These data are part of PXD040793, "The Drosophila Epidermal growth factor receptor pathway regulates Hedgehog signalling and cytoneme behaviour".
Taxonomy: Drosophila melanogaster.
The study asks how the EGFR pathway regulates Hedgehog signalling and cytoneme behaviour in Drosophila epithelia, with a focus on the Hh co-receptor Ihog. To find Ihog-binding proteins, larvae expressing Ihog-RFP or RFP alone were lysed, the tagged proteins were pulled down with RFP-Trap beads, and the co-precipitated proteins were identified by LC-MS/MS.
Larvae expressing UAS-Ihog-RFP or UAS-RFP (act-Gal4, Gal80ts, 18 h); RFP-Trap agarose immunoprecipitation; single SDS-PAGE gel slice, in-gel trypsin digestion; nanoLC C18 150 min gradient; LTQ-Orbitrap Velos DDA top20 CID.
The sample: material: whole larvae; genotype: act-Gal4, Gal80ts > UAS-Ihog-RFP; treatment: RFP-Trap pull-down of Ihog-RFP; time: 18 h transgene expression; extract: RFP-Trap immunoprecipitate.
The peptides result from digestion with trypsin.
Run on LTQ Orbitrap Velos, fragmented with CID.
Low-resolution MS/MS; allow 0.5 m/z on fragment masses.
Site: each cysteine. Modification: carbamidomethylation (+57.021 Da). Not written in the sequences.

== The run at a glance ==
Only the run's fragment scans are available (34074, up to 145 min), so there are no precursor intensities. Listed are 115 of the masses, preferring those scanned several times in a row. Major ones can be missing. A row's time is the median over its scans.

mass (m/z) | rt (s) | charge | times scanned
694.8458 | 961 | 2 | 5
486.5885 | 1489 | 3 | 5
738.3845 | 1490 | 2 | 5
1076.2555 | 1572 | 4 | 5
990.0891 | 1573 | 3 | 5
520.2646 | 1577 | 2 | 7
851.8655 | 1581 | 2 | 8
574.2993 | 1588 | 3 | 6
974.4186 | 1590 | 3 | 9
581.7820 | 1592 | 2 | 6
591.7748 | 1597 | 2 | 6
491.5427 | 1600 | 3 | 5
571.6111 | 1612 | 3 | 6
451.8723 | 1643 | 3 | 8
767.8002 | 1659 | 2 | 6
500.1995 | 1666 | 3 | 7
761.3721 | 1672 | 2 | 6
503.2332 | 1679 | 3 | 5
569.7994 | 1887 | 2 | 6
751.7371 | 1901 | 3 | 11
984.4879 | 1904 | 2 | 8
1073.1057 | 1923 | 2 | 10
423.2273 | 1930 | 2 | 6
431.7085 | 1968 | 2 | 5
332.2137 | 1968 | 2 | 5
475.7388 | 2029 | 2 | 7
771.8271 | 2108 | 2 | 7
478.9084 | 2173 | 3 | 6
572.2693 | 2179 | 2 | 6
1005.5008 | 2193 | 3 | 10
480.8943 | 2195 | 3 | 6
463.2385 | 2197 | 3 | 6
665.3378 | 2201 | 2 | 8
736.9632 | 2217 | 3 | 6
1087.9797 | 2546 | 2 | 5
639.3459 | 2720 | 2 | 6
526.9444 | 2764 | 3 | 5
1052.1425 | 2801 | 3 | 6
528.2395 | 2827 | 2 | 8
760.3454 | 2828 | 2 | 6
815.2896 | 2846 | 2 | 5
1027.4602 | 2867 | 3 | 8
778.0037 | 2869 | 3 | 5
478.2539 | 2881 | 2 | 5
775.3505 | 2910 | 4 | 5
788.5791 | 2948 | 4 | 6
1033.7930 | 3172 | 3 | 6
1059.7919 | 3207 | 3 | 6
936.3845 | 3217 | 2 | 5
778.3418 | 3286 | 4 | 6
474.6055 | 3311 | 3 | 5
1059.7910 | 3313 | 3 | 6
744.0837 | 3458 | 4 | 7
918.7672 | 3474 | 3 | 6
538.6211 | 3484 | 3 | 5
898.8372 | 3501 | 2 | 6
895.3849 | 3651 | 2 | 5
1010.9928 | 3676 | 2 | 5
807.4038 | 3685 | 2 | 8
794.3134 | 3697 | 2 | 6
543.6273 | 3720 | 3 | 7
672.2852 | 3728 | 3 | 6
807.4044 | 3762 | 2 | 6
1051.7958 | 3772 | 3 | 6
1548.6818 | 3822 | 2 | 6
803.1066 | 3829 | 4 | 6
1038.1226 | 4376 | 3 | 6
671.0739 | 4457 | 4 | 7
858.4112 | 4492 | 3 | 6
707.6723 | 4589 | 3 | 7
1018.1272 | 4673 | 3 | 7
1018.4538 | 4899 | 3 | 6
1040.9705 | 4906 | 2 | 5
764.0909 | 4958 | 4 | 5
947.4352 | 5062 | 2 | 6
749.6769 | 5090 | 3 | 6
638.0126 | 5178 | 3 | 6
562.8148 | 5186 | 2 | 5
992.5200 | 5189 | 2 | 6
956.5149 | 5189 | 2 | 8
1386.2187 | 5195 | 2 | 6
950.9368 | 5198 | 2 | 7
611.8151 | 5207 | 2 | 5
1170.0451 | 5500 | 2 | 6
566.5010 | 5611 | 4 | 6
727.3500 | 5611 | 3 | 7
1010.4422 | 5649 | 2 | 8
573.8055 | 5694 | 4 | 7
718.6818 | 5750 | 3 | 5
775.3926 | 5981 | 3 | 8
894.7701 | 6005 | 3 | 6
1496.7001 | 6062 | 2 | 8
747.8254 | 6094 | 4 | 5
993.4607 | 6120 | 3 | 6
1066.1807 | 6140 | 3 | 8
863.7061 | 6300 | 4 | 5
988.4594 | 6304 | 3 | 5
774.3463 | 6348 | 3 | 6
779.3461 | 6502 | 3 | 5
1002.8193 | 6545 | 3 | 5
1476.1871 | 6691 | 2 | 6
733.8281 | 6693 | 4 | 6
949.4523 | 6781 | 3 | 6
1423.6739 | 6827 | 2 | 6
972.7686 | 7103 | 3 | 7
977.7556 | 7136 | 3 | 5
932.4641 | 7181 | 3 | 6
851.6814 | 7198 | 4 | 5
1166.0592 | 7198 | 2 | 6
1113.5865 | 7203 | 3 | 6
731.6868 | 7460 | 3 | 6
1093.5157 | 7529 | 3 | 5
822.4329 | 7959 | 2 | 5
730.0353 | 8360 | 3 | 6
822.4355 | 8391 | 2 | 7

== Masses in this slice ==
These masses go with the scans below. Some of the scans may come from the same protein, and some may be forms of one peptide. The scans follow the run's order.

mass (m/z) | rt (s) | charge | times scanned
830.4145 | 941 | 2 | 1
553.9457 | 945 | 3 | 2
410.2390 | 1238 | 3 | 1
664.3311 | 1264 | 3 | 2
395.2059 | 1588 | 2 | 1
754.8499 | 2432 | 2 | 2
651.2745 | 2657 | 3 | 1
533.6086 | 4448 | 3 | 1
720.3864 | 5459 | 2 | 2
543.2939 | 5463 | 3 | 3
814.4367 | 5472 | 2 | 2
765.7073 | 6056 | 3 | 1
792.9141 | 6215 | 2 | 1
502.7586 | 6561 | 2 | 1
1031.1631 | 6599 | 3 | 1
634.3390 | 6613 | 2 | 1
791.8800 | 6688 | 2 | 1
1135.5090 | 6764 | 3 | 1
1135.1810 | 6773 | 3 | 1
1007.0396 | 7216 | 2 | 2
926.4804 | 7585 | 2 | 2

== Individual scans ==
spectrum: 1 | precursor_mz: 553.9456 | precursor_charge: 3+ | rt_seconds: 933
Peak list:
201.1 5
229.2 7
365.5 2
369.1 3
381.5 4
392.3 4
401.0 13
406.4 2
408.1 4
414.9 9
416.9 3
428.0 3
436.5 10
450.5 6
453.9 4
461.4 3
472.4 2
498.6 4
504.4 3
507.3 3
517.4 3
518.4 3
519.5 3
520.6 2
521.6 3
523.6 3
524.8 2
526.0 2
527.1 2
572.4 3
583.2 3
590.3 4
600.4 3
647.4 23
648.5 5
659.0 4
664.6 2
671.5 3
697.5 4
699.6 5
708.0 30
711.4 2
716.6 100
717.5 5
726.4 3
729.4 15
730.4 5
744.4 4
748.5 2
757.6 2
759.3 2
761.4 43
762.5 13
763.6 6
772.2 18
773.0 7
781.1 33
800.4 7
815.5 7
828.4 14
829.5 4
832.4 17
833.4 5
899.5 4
Peak identities: a2 = 201.1, b2 = 229.2, b7 2+ = 414.9, y8 2+ = 416.9, y4 = 461.4, b9 2+ = 507.3, y5 = 590.3, y6 = 647.4, y6 isotope = 648.5, y12 2+ = 659.0, b6-H2O = 711.4, y13 2+ = 716.6, b6 = 729.4, b6 isotope = 730.4, y7 = 761.4, y7 isotope = 762.5, y14-H2O 2+ or y14-NH3 2+ = 772.2, y14 2+ = 781.1, b7 = 828.4, b7 isotope = 829.5, y8 = 832.4, y8 isotope = 833.4, b8 = 899.5
Candidate: VEDKEQVANGEQVSK (99%)

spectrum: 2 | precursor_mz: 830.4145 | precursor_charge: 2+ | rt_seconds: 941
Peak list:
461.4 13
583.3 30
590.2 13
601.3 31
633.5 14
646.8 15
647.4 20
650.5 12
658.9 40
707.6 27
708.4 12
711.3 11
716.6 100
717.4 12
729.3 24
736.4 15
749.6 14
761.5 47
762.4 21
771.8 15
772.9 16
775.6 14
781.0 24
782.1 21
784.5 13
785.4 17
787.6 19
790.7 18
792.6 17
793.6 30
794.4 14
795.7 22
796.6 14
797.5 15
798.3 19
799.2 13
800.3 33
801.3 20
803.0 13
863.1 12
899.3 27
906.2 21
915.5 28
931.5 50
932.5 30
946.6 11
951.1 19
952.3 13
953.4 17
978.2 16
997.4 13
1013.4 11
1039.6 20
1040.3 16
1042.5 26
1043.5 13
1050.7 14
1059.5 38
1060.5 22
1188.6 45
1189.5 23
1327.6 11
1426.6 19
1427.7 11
The same neutral mass as scan 1, at another charge and at about the same time. Shared peaks include that scan's b6, y5, y6, y7, y12 2+, y13 2+ and y14 2+.
Peak identities: b5-H2O = 583.3, y5 = 590.2, b5 = 601.3, y6 = 647.4, y12 2+ = 658.9, b6-H2O = 711.3, y13 2+ = 716.6, b6 = 729.3, y7 = 761.5, y7 isotope = 762.4, y14 2+ = 781.0, y9 = 931.5, y9 isotope = 932.5, y10-NH3 or a10 = 1042.5, y10 = 1059.5, y10 isotope = 1060.5, y11 = 1188.6, y11 isotope = 1189.5, b12 = 1327.6
Candidate: VEDKEQVANGEQVSK (99%)

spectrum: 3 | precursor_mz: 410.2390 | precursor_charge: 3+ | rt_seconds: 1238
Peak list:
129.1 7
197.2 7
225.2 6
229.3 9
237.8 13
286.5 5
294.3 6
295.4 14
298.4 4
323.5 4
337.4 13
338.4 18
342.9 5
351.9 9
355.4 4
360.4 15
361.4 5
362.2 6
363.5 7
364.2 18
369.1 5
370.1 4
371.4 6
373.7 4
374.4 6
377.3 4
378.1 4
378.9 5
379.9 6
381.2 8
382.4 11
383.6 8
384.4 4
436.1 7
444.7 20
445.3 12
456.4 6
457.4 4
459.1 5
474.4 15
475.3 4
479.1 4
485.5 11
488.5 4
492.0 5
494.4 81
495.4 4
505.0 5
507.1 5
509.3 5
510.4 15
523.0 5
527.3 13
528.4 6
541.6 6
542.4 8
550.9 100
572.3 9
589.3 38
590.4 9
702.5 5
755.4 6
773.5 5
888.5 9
Peak identities: b2-NH3 = 225.2, y4 2+ = 237.8, y5 2+ = 295.4, y6 2+ = 351.9, y3 = 360.4, y3 isotope = 361.4, y8 2+ = 444.7, b4 = 456.4, y4 = 474.4, y4 isotope = 475.3, y9-H2O 2+ = 485.5, y9 2+ = 494.4, b5-H2O = 509.3, b5-NH3 = 510.4, b5 = 527.3, b5 isotope = 528.4, y10 2+ = 550.9, y5-NH3 = 572.3, y5 = 589.3, y5 isotope = 590.4, y6 = 702.5, b7 = 755.4, y7 = 773.5, y8 = 888.5
Candidate: KLVDAIDNGKR (99%)

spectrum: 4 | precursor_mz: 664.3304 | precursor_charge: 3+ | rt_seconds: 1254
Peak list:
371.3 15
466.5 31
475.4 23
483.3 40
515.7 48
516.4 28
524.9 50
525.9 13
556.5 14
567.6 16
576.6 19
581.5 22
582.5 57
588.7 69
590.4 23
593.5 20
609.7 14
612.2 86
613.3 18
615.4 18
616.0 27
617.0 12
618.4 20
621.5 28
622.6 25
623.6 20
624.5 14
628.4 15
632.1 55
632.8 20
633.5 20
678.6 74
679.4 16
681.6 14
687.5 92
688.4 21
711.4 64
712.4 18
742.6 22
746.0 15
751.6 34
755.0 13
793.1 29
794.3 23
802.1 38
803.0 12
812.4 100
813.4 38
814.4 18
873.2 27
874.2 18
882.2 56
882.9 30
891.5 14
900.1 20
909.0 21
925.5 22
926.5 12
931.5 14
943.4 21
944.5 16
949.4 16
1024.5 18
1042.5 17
Peak identities: y8 2+ = 475.4, y4 = 483.3, y9 2+ = 524.9, y15 3+ = 588.7, b10 2+ or a5 = 590.4, y5 = 612.2, y5 isotope = 613.3, b5 = 618.4, y12 2+ = 687.5, y6 = 711.4, y6 isotope = 712.4, y13 2+ = 751.6, b13 2+ = 755.0, y14 2+ = 802.1, y7 = 812.4, y7 isotope = 813.4, y15 2+ = 882.2, b16 2+ = 909.0, y16 2+ or y8-H2O = 931.5, b8 = 943.4, b8 isotope = 944.5, y8 = 949.4, b9 = 1042.5
Candidate: EVCTKPVEVHTVEGNHR (99%)

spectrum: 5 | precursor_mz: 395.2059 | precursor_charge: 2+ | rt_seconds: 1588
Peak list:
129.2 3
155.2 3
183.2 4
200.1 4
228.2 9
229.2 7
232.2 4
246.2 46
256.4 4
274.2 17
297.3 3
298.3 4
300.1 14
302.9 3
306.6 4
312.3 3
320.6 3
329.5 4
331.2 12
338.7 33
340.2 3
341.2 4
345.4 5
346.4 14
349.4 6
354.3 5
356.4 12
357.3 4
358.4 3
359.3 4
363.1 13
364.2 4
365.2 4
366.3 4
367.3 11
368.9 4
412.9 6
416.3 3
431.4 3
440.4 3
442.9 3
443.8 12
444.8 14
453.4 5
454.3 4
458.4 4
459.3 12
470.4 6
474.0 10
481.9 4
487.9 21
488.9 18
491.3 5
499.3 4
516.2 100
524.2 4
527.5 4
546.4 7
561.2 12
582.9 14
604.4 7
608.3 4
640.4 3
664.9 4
Peak identities: y2 = 232.2, a2 = 246.2, b2 = 274.2, b3 = 331.2, y3 = 346.4, y4 = 459.3, y5 = 516.2
Candidate: CLGLNGR (85%)

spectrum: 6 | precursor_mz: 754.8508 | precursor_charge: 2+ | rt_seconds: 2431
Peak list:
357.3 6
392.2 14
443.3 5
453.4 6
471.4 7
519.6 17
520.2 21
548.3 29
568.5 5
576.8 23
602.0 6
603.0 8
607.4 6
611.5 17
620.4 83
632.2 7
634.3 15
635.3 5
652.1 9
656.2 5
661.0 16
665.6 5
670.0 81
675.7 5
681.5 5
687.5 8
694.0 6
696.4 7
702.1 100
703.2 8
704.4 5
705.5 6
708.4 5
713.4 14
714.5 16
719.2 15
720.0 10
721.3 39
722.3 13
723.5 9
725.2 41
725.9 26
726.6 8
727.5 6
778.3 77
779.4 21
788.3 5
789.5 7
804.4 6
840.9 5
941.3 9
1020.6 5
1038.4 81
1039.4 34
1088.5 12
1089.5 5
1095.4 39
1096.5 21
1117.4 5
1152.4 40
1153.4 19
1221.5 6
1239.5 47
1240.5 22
Peak identities: b4 = 357.3, y3 = 392.2, a6 = 443.3, y4 = 520.2, y10 2+ = 548.3, y11 2+ = 576.8, y12 2+ = 620.4, y5 = 634.3, y5 isotope = 635.3, y13 2+ = 670.0, b8-H2O = 713.4, y6 = 721.3, y6 isotope = 722.3, y14 2+ = 726.6, y7 = 778.3, y7 isotope = 779.4, b9 = 788.3, y8 = 941.3, y9 = 1038.4, y9 isotope = 1039.4, y10 = 1095.4, y10 isotope = 1096.5, b12 = 1117.4, y11 = 1152.4, y11 isotope = 1153.4, y12-H2O = 1221.5, y12 = 1239.5, y12 isotope = 1240.5
Candidate: GIVSGGPYGSNQGCR (99%)

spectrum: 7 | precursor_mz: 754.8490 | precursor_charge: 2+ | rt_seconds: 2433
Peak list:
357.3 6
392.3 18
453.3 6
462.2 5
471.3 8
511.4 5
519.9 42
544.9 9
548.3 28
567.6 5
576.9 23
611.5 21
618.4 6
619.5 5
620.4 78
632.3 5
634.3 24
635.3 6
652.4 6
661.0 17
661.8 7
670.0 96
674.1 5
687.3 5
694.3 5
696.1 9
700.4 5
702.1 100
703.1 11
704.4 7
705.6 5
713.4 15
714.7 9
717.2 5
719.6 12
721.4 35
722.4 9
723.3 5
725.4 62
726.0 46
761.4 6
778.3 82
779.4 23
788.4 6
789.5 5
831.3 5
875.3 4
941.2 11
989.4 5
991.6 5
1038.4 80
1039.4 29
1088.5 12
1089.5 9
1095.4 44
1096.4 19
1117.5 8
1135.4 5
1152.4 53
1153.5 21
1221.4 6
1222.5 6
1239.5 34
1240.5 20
Same precursor as scan 6 and at about the same time. Shared peaks include scan 6's y9, y10, y10 2+, y11, y11 2+, y12, y12 2+ and y13 2+.
Peak identities: b4 = 357.3, y3 = 392.3, b6-H2O = 453.3, b6 = 471.3, y9 2+ = 519.9, y10 2+ = 548.3, y11 2+ = 576.9, y12 2+ = 620.4, y5 = 634.3, y5 isotope = 635.3, y13-H2O 2+ = 661.0, y13 2+ = 670.0, b8-H2O = 713.4, y6 = 721.4, y6 isotope = 722.4, y7-NH3 = 761.4, y7 = 778.3, y7 isotope = 779.4, b9 = 788.4, b10 = 875.3, y8 = 941.2, b11 = 989.4, y9 = 1038.4, y9 isotope = 1039.4, y10 = 1095.4, y10 isotope = 1096.4, b12 = 1117.5, y11-NH3 = 1135.4, y11 = 1152.4, y11 isotope = 1153.5, y12-H2O = 1221.4, y12 = 1239.5, y12 isotope = 1240.5
Candidate: GIVSGGPYGSNQGCR (99%)

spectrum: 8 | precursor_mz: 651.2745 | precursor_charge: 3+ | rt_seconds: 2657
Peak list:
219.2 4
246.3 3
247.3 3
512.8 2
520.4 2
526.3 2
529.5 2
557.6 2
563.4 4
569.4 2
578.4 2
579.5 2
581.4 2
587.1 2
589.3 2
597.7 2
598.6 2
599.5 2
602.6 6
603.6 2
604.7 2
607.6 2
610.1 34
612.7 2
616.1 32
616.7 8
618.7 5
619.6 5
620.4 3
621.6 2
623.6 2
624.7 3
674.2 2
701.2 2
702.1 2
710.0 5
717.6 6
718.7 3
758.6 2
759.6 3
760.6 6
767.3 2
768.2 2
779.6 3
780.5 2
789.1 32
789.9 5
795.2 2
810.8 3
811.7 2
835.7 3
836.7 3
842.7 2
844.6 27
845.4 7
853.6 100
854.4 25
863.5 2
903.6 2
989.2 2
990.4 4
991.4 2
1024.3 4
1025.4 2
Peak identities: a2 = 219.2, y2 = 246.3, b2 = 247.3, y9 2+ = 512.8, y10 2+ = 581.4, y14 2+ = 789.1, y15-H2O 2+ or b15-H2O 2+ = 844.6, y15 2+ = 853.6, y9 = 1024.3
Candidate: FVEGTCPHPGCGYEDAR (99%)

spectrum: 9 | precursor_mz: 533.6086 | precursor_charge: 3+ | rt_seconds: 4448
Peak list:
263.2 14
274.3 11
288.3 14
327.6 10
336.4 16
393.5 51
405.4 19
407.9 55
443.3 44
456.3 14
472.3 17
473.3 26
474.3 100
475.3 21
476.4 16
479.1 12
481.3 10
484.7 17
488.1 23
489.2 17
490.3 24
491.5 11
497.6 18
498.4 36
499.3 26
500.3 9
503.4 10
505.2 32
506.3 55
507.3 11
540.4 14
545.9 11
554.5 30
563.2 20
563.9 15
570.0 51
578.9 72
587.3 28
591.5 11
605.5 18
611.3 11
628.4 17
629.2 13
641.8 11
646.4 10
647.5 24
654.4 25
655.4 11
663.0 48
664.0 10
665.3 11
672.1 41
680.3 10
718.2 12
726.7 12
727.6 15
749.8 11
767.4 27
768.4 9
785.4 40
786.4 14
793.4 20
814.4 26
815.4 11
Peak identities: y2 = 288.3, b5 2+ = 327.6, y7 2+ = 393.5, b6 2+ = 407.9, b3 = 443.3, b7 2+ or y4-H2O = 456.3, y8 2+ = 473.3, y4 = 474.3, y4 isotope = 475.3, b4 = 540.4, b9-H2O 2+ = 554.5, y10 2+ = 578.9, y5 = 587.3, b5 = 654.4, b5 isotope = 655.4, y11 2+ = 672.1, y7 = 785.4, y7 isotope = 786.4, b6 = 814.4, b6 isotope = 815.4
Candidate: KQWPNCPTIGEIR (99%)

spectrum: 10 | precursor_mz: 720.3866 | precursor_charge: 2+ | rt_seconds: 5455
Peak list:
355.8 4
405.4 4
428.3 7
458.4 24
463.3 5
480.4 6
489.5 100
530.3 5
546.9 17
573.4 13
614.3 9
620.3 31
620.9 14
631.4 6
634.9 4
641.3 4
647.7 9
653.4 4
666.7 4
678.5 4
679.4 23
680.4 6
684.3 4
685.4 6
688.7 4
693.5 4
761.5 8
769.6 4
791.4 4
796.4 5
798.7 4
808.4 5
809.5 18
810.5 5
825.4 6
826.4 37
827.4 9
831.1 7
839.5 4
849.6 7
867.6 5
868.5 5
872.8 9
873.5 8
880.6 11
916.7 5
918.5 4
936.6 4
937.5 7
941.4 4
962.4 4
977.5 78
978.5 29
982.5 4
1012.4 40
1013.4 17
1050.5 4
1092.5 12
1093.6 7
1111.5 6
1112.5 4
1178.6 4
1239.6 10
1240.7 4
Peak identities: y6 2+ = 355.8, y7 2+ = 405.4, y4 = 458.4, b4 = 463.3, y9 2+ = 489.5, y10 2+ = 546.9, y5 = 573.4, b6-NH3 = 614.3, y11 2+ = 620.3, b6 = 631.4, y6-NH3 = 693.5, y7-H2O = 791.4, y7 = 809.5, y7 isotope = 810.5, b8 = 867.6, y8 = 880.6, y9 = 977.5, y9 isotope = 978.5, b9 = 982.5, y10 = 1092.5, y10 isotope = 1093.6, y11 = 1239.6, y11 isotope = 1240.7
Candidate: SIFDPAVHDALVR (99%)

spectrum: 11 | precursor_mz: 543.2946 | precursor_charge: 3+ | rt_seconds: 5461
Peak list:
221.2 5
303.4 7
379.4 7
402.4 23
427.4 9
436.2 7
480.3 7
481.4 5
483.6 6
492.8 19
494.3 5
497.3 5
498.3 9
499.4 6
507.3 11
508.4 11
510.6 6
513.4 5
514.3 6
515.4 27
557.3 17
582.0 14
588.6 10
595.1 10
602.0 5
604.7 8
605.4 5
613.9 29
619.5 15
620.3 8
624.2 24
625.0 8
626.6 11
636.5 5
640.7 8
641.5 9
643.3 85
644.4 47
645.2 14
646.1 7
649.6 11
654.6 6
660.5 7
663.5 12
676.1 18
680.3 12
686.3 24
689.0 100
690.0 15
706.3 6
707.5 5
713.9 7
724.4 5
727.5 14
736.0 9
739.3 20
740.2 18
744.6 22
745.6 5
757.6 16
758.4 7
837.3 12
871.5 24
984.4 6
Peak identities: y2 = 303.4, y6 2+ = 379.4, y3 = 402.4, b9 2+ = 492.8, y4-NH3 = 498.3, y4 = 515.4, b10 2+ or b5-NH3 = 557.3, b11 2+ = 613.9, a6 = 643.3, y5 = 644.4, y11 2+ = 649.6, b12 2+ = 663.5, b13 2+ = 727.5, y6 = 757.6, b7 = 758.4, b8 = 871.5, b9 = 984.4
Candidate: NSEKDPSLLELVQR (99%)

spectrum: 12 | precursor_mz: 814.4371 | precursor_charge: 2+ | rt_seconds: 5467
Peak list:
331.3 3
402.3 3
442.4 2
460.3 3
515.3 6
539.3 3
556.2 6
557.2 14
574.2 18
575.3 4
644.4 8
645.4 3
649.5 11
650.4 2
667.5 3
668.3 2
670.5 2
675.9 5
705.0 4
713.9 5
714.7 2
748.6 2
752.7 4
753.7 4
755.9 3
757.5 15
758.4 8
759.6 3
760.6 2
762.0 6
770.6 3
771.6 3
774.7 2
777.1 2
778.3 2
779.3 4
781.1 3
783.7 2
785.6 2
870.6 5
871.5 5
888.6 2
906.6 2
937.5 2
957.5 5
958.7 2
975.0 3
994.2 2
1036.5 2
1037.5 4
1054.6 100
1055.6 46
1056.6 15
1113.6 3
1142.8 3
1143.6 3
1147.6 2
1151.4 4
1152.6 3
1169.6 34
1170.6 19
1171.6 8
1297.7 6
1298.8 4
Same neutral mass as scan 11, at another charge and at about the same time. The peaks in common include scan 11's b8, y3, y4, y5 and y11 2+.
Peak identities: y3 = 402.3, y4 = 515.3, b5-H2O = 556.2, b5-NH3 = 557.2, b5 = 574.2, b5 isotope = 575.3, y5 = 644.4, y5 isotope = 645.4, y11 2+ = 649.5, y6 or y13 2+ = 757.5, y7 = 870.6, b8 = 871.5, y8 = 957.5, y8 isotope = 958.7, y9-H2O = 1036.5, y9-NH3 = 1037.5, y9 = 1054.6, y9 isotope = 1055.6, b10 = 1113.6, y10 = 1169.6, y10 isotope = 1170.6
Candidate: NSEKDPSLLELVQR (99%)

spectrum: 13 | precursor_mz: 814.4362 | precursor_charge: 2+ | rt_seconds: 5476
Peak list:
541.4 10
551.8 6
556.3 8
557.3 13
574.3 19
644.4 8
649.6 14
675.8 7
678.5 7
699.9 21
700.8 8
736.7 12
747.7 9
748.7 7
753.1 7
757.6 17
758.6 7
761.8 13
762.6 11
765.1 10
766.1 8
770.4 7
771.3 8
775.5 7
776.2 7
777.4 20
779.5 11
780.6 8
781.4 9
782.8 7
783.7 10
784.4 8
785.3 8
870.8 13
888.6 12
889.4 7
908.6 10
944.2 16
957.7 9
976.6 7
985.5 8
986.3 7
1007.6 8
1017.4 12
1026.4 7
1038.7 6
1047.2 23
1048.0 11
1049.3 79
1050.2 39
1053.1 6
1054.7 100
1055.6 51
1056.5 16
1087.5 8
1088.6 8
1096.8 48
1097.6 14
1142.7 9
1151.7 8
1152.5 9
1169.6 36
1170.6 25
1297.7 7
The same precursor as scan 12 and at about the same time. Recurring here: that scan's b5, y5, y7, y8, y9, y10 and y11 2+.
Peak identities: b5-H2O = 556.3, b5-NH3 = 557.3, b5 = 574.3, y5 = 644.4, y11 2+ = 649.6, y6 = 757.6, y7 = 870.8, y8 = 957.7, y9 = 1054.7, y9 isotope = 1055.6, y10-H2O = 1151.7, y10 = 1169.6, y10 isotope = 1170.6
Candidate: NSEKDPSLLELVQR (99%)

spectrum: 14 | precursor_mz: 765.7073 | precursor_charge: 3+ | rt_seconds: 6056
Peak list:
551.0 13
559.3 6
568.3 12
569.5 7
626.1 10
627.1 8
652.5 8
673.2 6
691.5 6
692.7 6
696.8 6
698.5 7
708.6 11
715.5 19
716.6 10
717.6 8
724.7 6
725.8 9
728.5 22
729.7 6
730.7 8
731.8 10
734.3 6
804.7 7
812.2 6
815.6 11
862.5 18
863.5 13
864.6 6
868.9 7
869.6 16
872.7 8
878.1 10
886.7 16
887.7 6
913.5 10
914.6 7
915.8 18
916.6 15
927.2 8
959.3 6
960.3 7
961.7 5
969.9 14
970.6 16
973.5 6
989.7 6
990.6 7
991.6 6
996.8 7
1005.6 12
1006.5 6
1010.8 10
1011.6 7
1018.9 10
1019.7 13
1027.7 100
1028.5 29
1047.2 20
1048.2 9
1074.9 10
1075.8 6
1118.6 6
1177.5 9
Peak identities: b5 = 559.3, y5 = 568.3, b12-H2O 2+ = 708.6, y6 = 715.5, y6 isotope = 716.6, y7 = 862.5, y7 isotope = 863.5, y16 2+ = 969.9, y8 = 990.6, y17 2+ = 1027.7, y9 = 1118.6, b10 = 1177.5
Candidate: LKDSDLENFDQQFFGVHQK (99%)

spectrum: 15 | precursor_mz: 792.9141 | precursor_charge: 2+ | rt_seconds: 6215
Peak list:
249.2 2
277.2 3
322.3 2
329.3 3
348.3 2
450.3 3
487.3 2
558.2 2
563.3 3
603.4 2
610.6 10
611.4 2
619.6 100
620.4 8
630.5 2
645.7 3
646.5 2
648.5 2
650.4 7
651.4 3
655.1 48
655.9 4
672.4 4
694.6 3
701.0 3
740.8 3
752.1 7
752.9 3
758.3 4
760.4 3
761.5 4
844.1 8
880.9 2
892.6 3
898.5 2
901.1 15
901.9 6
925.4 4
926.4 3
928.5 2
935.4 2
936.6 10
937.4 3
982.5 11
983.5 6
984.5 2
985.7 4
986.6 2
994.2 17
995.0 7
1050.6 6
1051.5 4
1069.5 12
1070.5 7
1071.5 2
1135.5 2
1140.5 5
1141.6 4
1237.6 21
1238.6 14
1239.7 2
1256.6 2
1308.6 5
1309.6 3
Peak identities: a2 = 249.2, b2 = 277.2, b3 = 348.3, y3 = 450.3, y4 = 563.3, b6 = 603.4, y11 2+ = 619.6, y5 = 650.4, y5 isotope = 651.4, y12 2+ = 655.1, y6-H2O = 760.4, y6-NH3 = 761.5, y7 = 925.4, y7 isotope = 926.4, b9 = 935.4, y8 = 982.5, y8 isotope = 983.5, y9 = 1069.5, y9 isotope = 1070.5, b11 = 1135.5, y10 = 1140.5, y10 isotope = 1141.6, y11 = 1237.6, y11 isotope = 1238.6, y12 = 1308.6, y12 isotope = 1309.6
Candidate: YLAPASGFQSLQFR (99%)

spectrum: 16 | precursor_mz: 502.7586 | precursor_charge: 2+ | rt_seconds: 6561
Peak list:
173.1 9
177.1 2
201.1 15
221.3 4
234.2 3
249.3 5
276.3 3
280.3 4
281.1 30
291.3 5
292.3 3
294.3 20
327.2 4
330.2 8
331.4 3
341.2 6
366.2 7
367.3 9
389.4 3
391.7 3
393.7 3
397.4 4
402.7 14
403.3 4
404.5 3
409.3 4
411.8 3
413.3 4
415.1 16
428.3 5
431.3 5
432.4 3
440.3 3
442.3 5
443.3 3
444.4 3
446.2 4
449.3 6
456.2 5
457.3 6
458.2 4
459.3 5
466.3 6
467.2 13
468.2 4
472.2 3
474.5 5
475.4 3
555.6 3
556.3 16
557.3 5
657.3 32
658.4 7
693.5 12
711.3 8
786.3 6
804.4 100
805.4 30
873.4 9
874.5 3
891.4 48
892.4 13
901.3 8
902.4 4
Peak identities: a2 = 173.1, b2 = 201.1, y2 = 294.3, b3-H2O = 330.2, y6 2+ = 402.7, y3 = 409.3, b4-H2O = 431.3, b4 = 449.3, y4 = 556.3, y4 isotope = 557.3, y5 = 657.3, y5 isotope = 658.4, b6-H2O = 693.5, b6 = 711.3, y6-H2O = 786.3, y6 = 804.4, y6 isotope = 805.4, y7-H2O = 873.4, y7 = 891.4, y7 isotope = 892.4
Candidate: ISFTFDFK (95%)

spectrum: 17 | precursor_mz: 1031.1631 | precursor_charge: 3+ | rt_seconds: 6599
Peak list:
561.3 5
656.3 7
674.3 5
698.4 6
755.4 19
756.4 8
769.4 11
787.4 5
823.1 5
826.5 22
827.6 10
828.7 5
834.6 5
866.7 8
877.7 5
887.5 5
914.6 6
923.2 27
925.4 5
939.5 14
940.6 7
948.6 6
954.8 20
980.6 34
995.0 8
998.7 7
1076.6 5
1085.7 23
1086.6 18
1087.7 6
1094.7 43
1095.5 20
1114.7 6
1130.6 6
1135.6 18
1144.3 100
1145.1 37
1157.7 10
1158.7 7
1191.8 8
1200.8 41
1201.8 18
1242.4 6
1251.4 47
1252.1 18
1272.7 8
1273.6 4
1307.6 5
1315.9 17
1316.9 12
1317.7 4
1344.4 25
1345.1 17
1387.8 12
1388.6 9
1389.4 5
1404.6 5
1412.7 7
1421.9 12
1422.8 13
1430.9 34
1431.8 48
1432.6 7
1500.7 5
Peak identities: y5 = 561.3, b7-H2O = 674.3, y6 = 698.4, y7 = 755.4, y7 isotope = 756.4, b8-H2O = 787.4, y15 2+ = 823.1, y8 = 826.5, y8 isotope = 827.6, y16 2+ = 866.7, y17 2+ = 923.2, y9 = 939.5, y9 isotope = 940.6, y18 2+ = 980.6, y20-H2O 2+ = 1085.7, y10 = 1086.6, y10 isotope = 1087.7, y20 2+ = 1094.7, b11-H2O = 1114.7, y21 2+ = 1144.3, y11 = 1157.7, y11 isotope = 1158.7, y22 2+ = 1200.8, y23 2+ = 1251.4, y12 = 1272.7, y12 isotope = 1273.6, y24 2+ = 1315.9, y25 2+ = 1344.4, y26 2+ or y13 = 1387.8, b27-H2O 2+ = 1421.9, b27 2+ = 1430.9
Candidate: ETSSGETIVEVDLSKEDDAFLAGHTIDGR (99%)

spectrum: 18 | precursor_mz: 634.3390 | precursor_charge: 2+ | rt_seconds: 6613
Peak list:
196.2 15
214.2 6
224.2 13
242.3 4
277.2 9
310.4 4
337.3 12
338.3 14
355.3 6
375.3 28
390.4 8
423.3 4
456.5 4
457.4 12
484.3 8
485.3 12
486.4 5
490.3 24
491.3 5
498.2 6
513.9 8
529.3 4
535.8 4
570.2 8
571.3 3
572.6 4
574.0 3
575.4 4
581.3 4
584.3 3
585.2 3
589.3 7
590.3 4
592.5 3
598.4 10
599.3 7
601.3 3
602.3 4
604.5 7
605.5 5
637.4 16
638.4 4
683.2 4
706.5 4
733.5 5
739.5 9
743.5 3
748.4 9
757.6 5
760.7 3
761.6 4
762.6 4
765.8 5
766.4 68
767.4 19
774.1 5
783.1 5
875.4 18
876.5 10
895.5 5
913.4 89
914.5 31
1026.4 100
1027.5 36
Peak identities: a2 = 214.2, b2-H2O = 224.2, b2 = 242.3, b3-H2O = 337.3, b3-NH3 = 338.3, b3 = 355.3, y3 = 375.3, y7 2+ = 457.4, b4-H2O = 484.3, b4-NH3 = 485.3, b4-NH3 isotope = 486.4, y4 = 490.3, y4 isotope = 491.3, y8 2+ = 513.9, y5 = 637.4, y5 isotope = 638.4, y6-H2O = 748.4, y6 = 766.4, y6 isotope = 767.4, b7-H2O = 875.4, y7-H2O = 895.5, y7 = 913.4, y7 isotope = 914.5, y8 = 1026.4, y8 isotope = 1027.5
Candidate: QIIFEFDSIR (99%)

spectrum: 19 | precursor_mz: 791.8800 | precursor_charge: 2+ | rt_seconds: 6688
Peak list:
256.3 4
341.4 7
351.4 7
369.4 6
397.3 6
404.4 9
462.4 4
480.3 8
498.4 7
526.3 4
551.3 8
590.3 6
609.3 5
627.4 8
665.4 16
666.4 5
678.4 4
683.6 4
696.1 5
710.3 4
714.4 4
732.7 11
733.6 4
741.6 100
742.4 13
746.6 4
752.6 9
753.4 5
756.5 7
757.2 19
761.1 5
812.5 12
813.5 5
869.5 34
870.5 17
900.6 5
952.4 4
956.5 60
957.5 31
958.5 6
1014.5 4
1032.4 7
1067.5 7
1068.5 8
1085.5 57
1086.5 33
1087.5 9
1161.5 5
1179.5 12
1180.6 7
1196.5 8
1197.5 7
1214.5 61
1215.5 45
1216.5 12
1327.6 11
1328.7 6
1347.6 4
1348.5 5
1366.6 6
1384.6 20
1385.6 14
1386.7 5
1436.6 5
Peak identities: b3 = 256.3, a4 = 341.4, y3 = 404.4, b5-H2O = 480.3, b5 = 498.4, y4 = 551.3, b6-H2O = 609.3, b6 = 627.4, y5 = 665.4, y5 isotope = 666.4, b7 = 714.4, y13-H2O 2+ = 732.7, y13 2+ = 741.6, y6 = 812.5, y6 isotope = 813.5, y7 = 869.5, y7 isotope = 870.5, b9-H2O = 900.6, y8 = 956.5, y8 isotope = 957.5, b10-H2O = 1014.5, b10 = 1032.4, y9-H2O = 1067.5, y9-NH3 = 1068.5, y9 = 1085.5, y9 isotope = 1086.5, b11-H2O = 1161.5, b11 = 1179.5, b11 isotope = 1180.6, y10-H2O = 1196.5, y10 = 1214.5, y10 isotope = 1215.5, y11 = 1327.6, y11 isotope = 1328.7, b12-H2O = 1347.6, b12-NH3 = 1348.5, y12-H2O = 1366.6, y12 = 1384.6, y12 isotope = 1385.6, b13 = 1436.6
Candidate: TPGLEESGFNFWAK (99%)

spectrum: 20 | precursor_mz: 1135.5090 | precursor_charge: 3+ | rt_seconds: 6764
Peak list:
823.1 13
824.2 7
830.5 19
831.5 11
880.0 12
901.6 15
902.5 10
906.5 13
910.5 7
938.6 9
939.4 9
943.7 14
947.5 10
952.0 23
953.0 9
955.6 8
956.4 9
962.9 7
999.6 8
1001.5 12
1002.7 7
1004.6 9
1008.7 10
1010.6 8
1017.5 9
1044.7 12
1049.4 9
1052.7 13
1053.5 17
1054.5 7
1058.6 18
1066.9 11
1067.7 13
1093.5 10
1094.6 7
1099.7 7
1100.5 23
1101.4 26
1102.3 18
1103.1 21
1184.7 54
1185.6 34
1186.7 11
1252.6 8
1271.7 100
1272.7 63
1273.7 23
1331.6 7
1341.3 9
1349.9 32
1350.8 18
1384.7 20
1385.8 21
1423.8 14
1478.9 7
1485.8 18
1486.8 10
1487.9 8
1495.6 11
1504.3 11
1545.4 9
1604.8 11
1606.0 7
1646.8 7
Peak identities: y8 = 830.5, y8 isotope = 831.5, y9 = 901.6, y9 isotope = 902.5, y18 2+ = 938.6, b18-H2O 2+ = 1058.6, b18 2+ = 1067.7, y12 = 1184.7, y12 isotope = 1185.6, y13 = 1271.7, y13 isotope = 1272.7, b24 2+ = 1331.6, y25 2+ = 1349.9, y14 = 1384.7, y14 isotope = 1385.8, y26 2+ = 1423.8, y15 = 1485.8, y15 isotope = 1486.8, y29 2+ = 1604.8
Candidate: VPSDCFPVCHNSEDN[Deamidated]CTISGPEASIEALVAK (35%) or VPSDCFPVCHN[Deamidated]SEDNCTISGPEASIEALVAK (25%)
Same sequence; the site is what is uncertain.

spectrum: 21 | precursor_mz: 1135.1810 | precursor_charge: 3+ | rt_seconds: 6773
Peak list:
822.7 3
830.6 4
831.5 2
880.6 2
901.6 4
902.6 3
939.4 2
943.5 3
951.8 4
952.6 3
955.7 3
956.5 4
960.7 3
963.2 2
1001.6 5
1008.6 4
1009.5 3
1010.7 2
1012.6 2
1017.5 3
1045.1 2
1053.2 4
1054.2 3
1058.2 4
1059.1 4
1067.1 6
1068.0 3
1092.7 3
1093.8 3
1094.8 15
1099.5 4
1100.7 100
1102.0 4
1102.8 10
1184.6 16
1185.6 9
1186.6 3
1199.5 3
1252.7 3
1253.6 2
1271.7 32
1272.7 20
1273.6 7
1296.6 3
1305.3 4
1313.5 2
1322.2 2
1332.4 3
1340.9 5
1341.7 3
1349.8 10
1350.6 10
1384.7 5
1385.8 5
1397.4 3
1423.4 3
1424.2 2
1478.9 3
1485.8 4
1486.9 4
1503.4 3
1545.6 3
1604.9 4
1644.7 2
Peak identities: y8 = 830.6, y8 isotope = 831.5, y17 2+ = 880.6, y9 = 901.6, y10-H2O = 1012.6, y21-NH3 2+ = 1094.8, y12 = 1184.6, y12 isotope = 1185.6, b10 = 1199.5, y13 = 1271.7, y13 isotope = 1272.7, b11 = 1313.5, y25 2+ = 1349.8, y14 = 1384.7, y14 isotope = 1385.8, y15 = 1485.8, y15 isotope = 1486.9, b14 = 1644.7
Candidate: VPSDCFPVCHNSEDNCTISGPEASIEALVAK (90%)

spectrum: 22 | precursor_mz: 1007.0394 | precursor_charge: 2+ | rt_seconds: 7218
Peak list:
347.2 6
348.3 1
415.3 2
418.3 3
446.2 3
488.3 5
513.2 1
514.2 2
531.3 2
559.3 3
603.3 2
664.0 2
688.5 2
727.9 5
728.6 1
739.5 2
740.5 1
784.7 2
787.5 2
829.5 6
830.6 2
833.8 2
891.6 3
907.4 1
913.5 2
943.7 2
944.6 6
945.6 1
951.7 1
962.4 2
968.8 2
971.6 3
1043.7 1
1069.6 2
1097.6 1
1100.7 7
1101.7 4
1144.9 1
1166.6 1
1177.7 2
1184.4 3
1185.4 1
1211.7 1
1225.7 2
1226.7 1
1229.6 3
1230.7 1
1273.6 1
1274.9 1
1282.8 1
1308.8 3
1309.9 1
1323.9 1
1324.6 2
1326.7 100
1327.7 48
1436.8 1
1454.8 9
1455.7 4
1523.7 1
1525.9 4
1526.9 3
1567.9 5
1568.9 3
Peak identities: b3 = 347.2, a4 = 418.3, b4 = 446.2, y4 = 488.3, b5 = 559.3, y12 2+ = 664.0, y13 2+ = 727.9, y7 = 829.5, y7 isotope = 830.6, y16 2+ = 891.6, b8 = 913.5, y8 = 944.6, y8 isotope = 945.6, b10 = 1069.6, y10 = 1100.7, y10 isotope = 1101.7, y11 = 1229.6, y11 isotope = 1230.7, y12-H2O = 1308.8, y12-H2O isotope = 1309.9, y12 = 1326.7, y12 isotope = 1327.7, y13 = 1454.8, y13 isotope = 1455.7, b14 = 1525.9, b14 isotope = 1526.9, y14 = 1567.9, y14 isotope = 1568.9
Candidate: CADVLKPEGVDLIDVLTR (99%)

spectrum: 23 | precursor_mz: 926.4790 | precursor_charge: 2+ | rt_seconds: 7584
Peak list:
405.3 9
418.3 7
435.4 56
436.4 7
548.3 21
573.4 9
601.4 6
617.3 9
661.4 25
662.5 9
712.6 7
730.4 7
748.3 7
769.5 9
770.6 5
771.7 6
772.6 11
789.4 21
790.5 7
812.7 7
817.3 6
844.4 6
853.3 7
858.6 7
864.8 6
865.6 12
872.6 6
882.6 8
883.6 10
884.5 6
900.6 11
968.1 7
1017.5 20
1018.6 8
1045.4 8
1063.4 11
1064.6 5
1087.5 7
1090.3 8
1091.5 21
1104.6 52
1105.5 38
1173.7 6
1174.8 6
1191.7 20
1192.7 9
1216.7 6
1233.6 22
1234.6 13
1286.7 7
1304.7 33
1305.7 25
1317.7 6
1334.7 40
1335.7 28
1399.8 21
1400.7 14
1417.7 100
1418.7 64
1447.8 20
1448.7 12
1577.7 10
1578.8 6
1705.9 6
Peak identities: b4 = 405.3, y3 = 435.4, y3 isotope = 436.4, y4 = 548.3, b6-H2O = 601.4, y10 2+ = 617.3, y5 = 661.4, y5 isotope = 662.5, b7-H2O = 730.4, b7 = 748.3, y6 = 789.4, y6 isotope = 790.5, y8 = 1017.5, y8 isotope = 1018.6, b10-H2O = 1045.4, y9-NH3 = 1087.5, y9 = 1104.6, y9 isotope = 1105.5, b11-H2O = 1173.7, b11-H2O isotope = 1174.8, b11 = 1191.7, b11 isotope = 1192.7, y10-NH3 = 1216.7, y10 = 1233.6, y10 isotope = 1234.6, b12-H2O = 1286.7, b12 = 1304.7, b12 isotope = 1305.7, y11-NH3 = 1317.7, y11 = 1334.7, y11 isotope = 1335.7, b13-H2O = 1399.8, b13 = 1417.7, b13 isotope = 1418.7, y12 = 1447.8, y12 isotope = 1448.7, b14 = 1577.7, b14 isotope = 1578.8
Candidate: AGYIITESVEQLLCQK (99%)

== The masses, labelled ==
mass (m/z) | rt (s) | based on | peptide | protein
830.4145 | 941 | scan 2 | VEDKEQVANGEQVSK | AspRS
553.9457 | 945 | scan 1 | VEDKEQVANGEQVSK | AspRS
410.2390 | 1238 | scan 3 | KLVDAIDNGKR | Uncharacterized protein, isoform A (Q8IPV3)
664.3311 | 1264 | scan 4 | EVCTKPVEVHTVEGNHR | FASN1
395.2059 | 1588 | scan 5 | CLGLNGR | FASN1
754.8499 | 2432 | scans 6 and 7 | GIVSGGPYGSNQGCR | CtsB
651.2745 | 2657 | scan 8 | FVEGTCPHPGCGYEDAR | MetRS
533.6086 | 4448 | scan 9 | KQWPNCPTIGEIR | CtsB
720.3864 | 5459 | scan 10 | SIFDPAVHDALVR | v
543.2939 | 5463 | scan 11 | NSEKDPSLLELVQR | v
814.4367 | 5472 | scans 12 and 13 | NSEKDPSLLELVQR | v
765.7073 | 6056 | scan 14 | LKDSDLENFDQQFFGVHQK | FASN1
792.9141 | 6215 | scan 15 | YLAPASGFQSLQFR | v
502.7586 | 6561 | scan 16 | ISFTFDFK | FASN1
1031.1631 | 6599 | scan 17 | ETSSGETIVEVDLSKEDDAFLAGHTIDGR | FASN1
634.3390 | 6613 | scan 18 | QIIFEFDSIR | v
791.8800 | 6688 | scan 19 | TPGLEESGFNFWAK | v
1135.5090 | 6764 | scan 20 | VPSDCFPVCHNSEDN[Deamidated]CTISGPEASIEALVAK (only a guess) | FASN1, if the peptide is right
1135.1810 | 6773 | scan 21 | VPSDCFPVCHNSEDNCTISGPEASIEALVAK | FASN1
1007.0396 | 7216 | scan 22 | CADVLKPEGVDLIDVLTR | FASN1
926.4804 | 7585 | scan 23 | AGYIITESVEQLLCQK | MetRS

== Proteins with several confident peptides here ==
- Scans 4, 5, 14, 16, 17, 21 and 22: 7 peptides of Fatty acid synthase (FASN1, B7Z001). These scans cover residues 192-210, 284-291, 663-680, 774-804, 990-1018, 1788-1794 and 2503-2519 of its 2540 residues. Scan 20 may belong here too.
- Scans 6, 7 and 9: 2 peptides of Cathepsin B, isoform A (CtsB, Q9VY87). These scans cover residues 95-107 and 172-186 of its 340 residues.
- Scans 8 and 23: 2 peptides of Methionine--tRNA ligase, cytoplasmic (MetRS, A1ZBE9). These scans cover residues 366-381 and 390-406 of its 1022 residues.
- Scans 10, 11, 12, 13, 15, 18 and 19: 5 peptides of Tryptophan 2,3-dioxygenase (v, P20351). These scans cover residues 70-79, 130-143, 178-191, 196-209 and 250-262 of its 379 residues.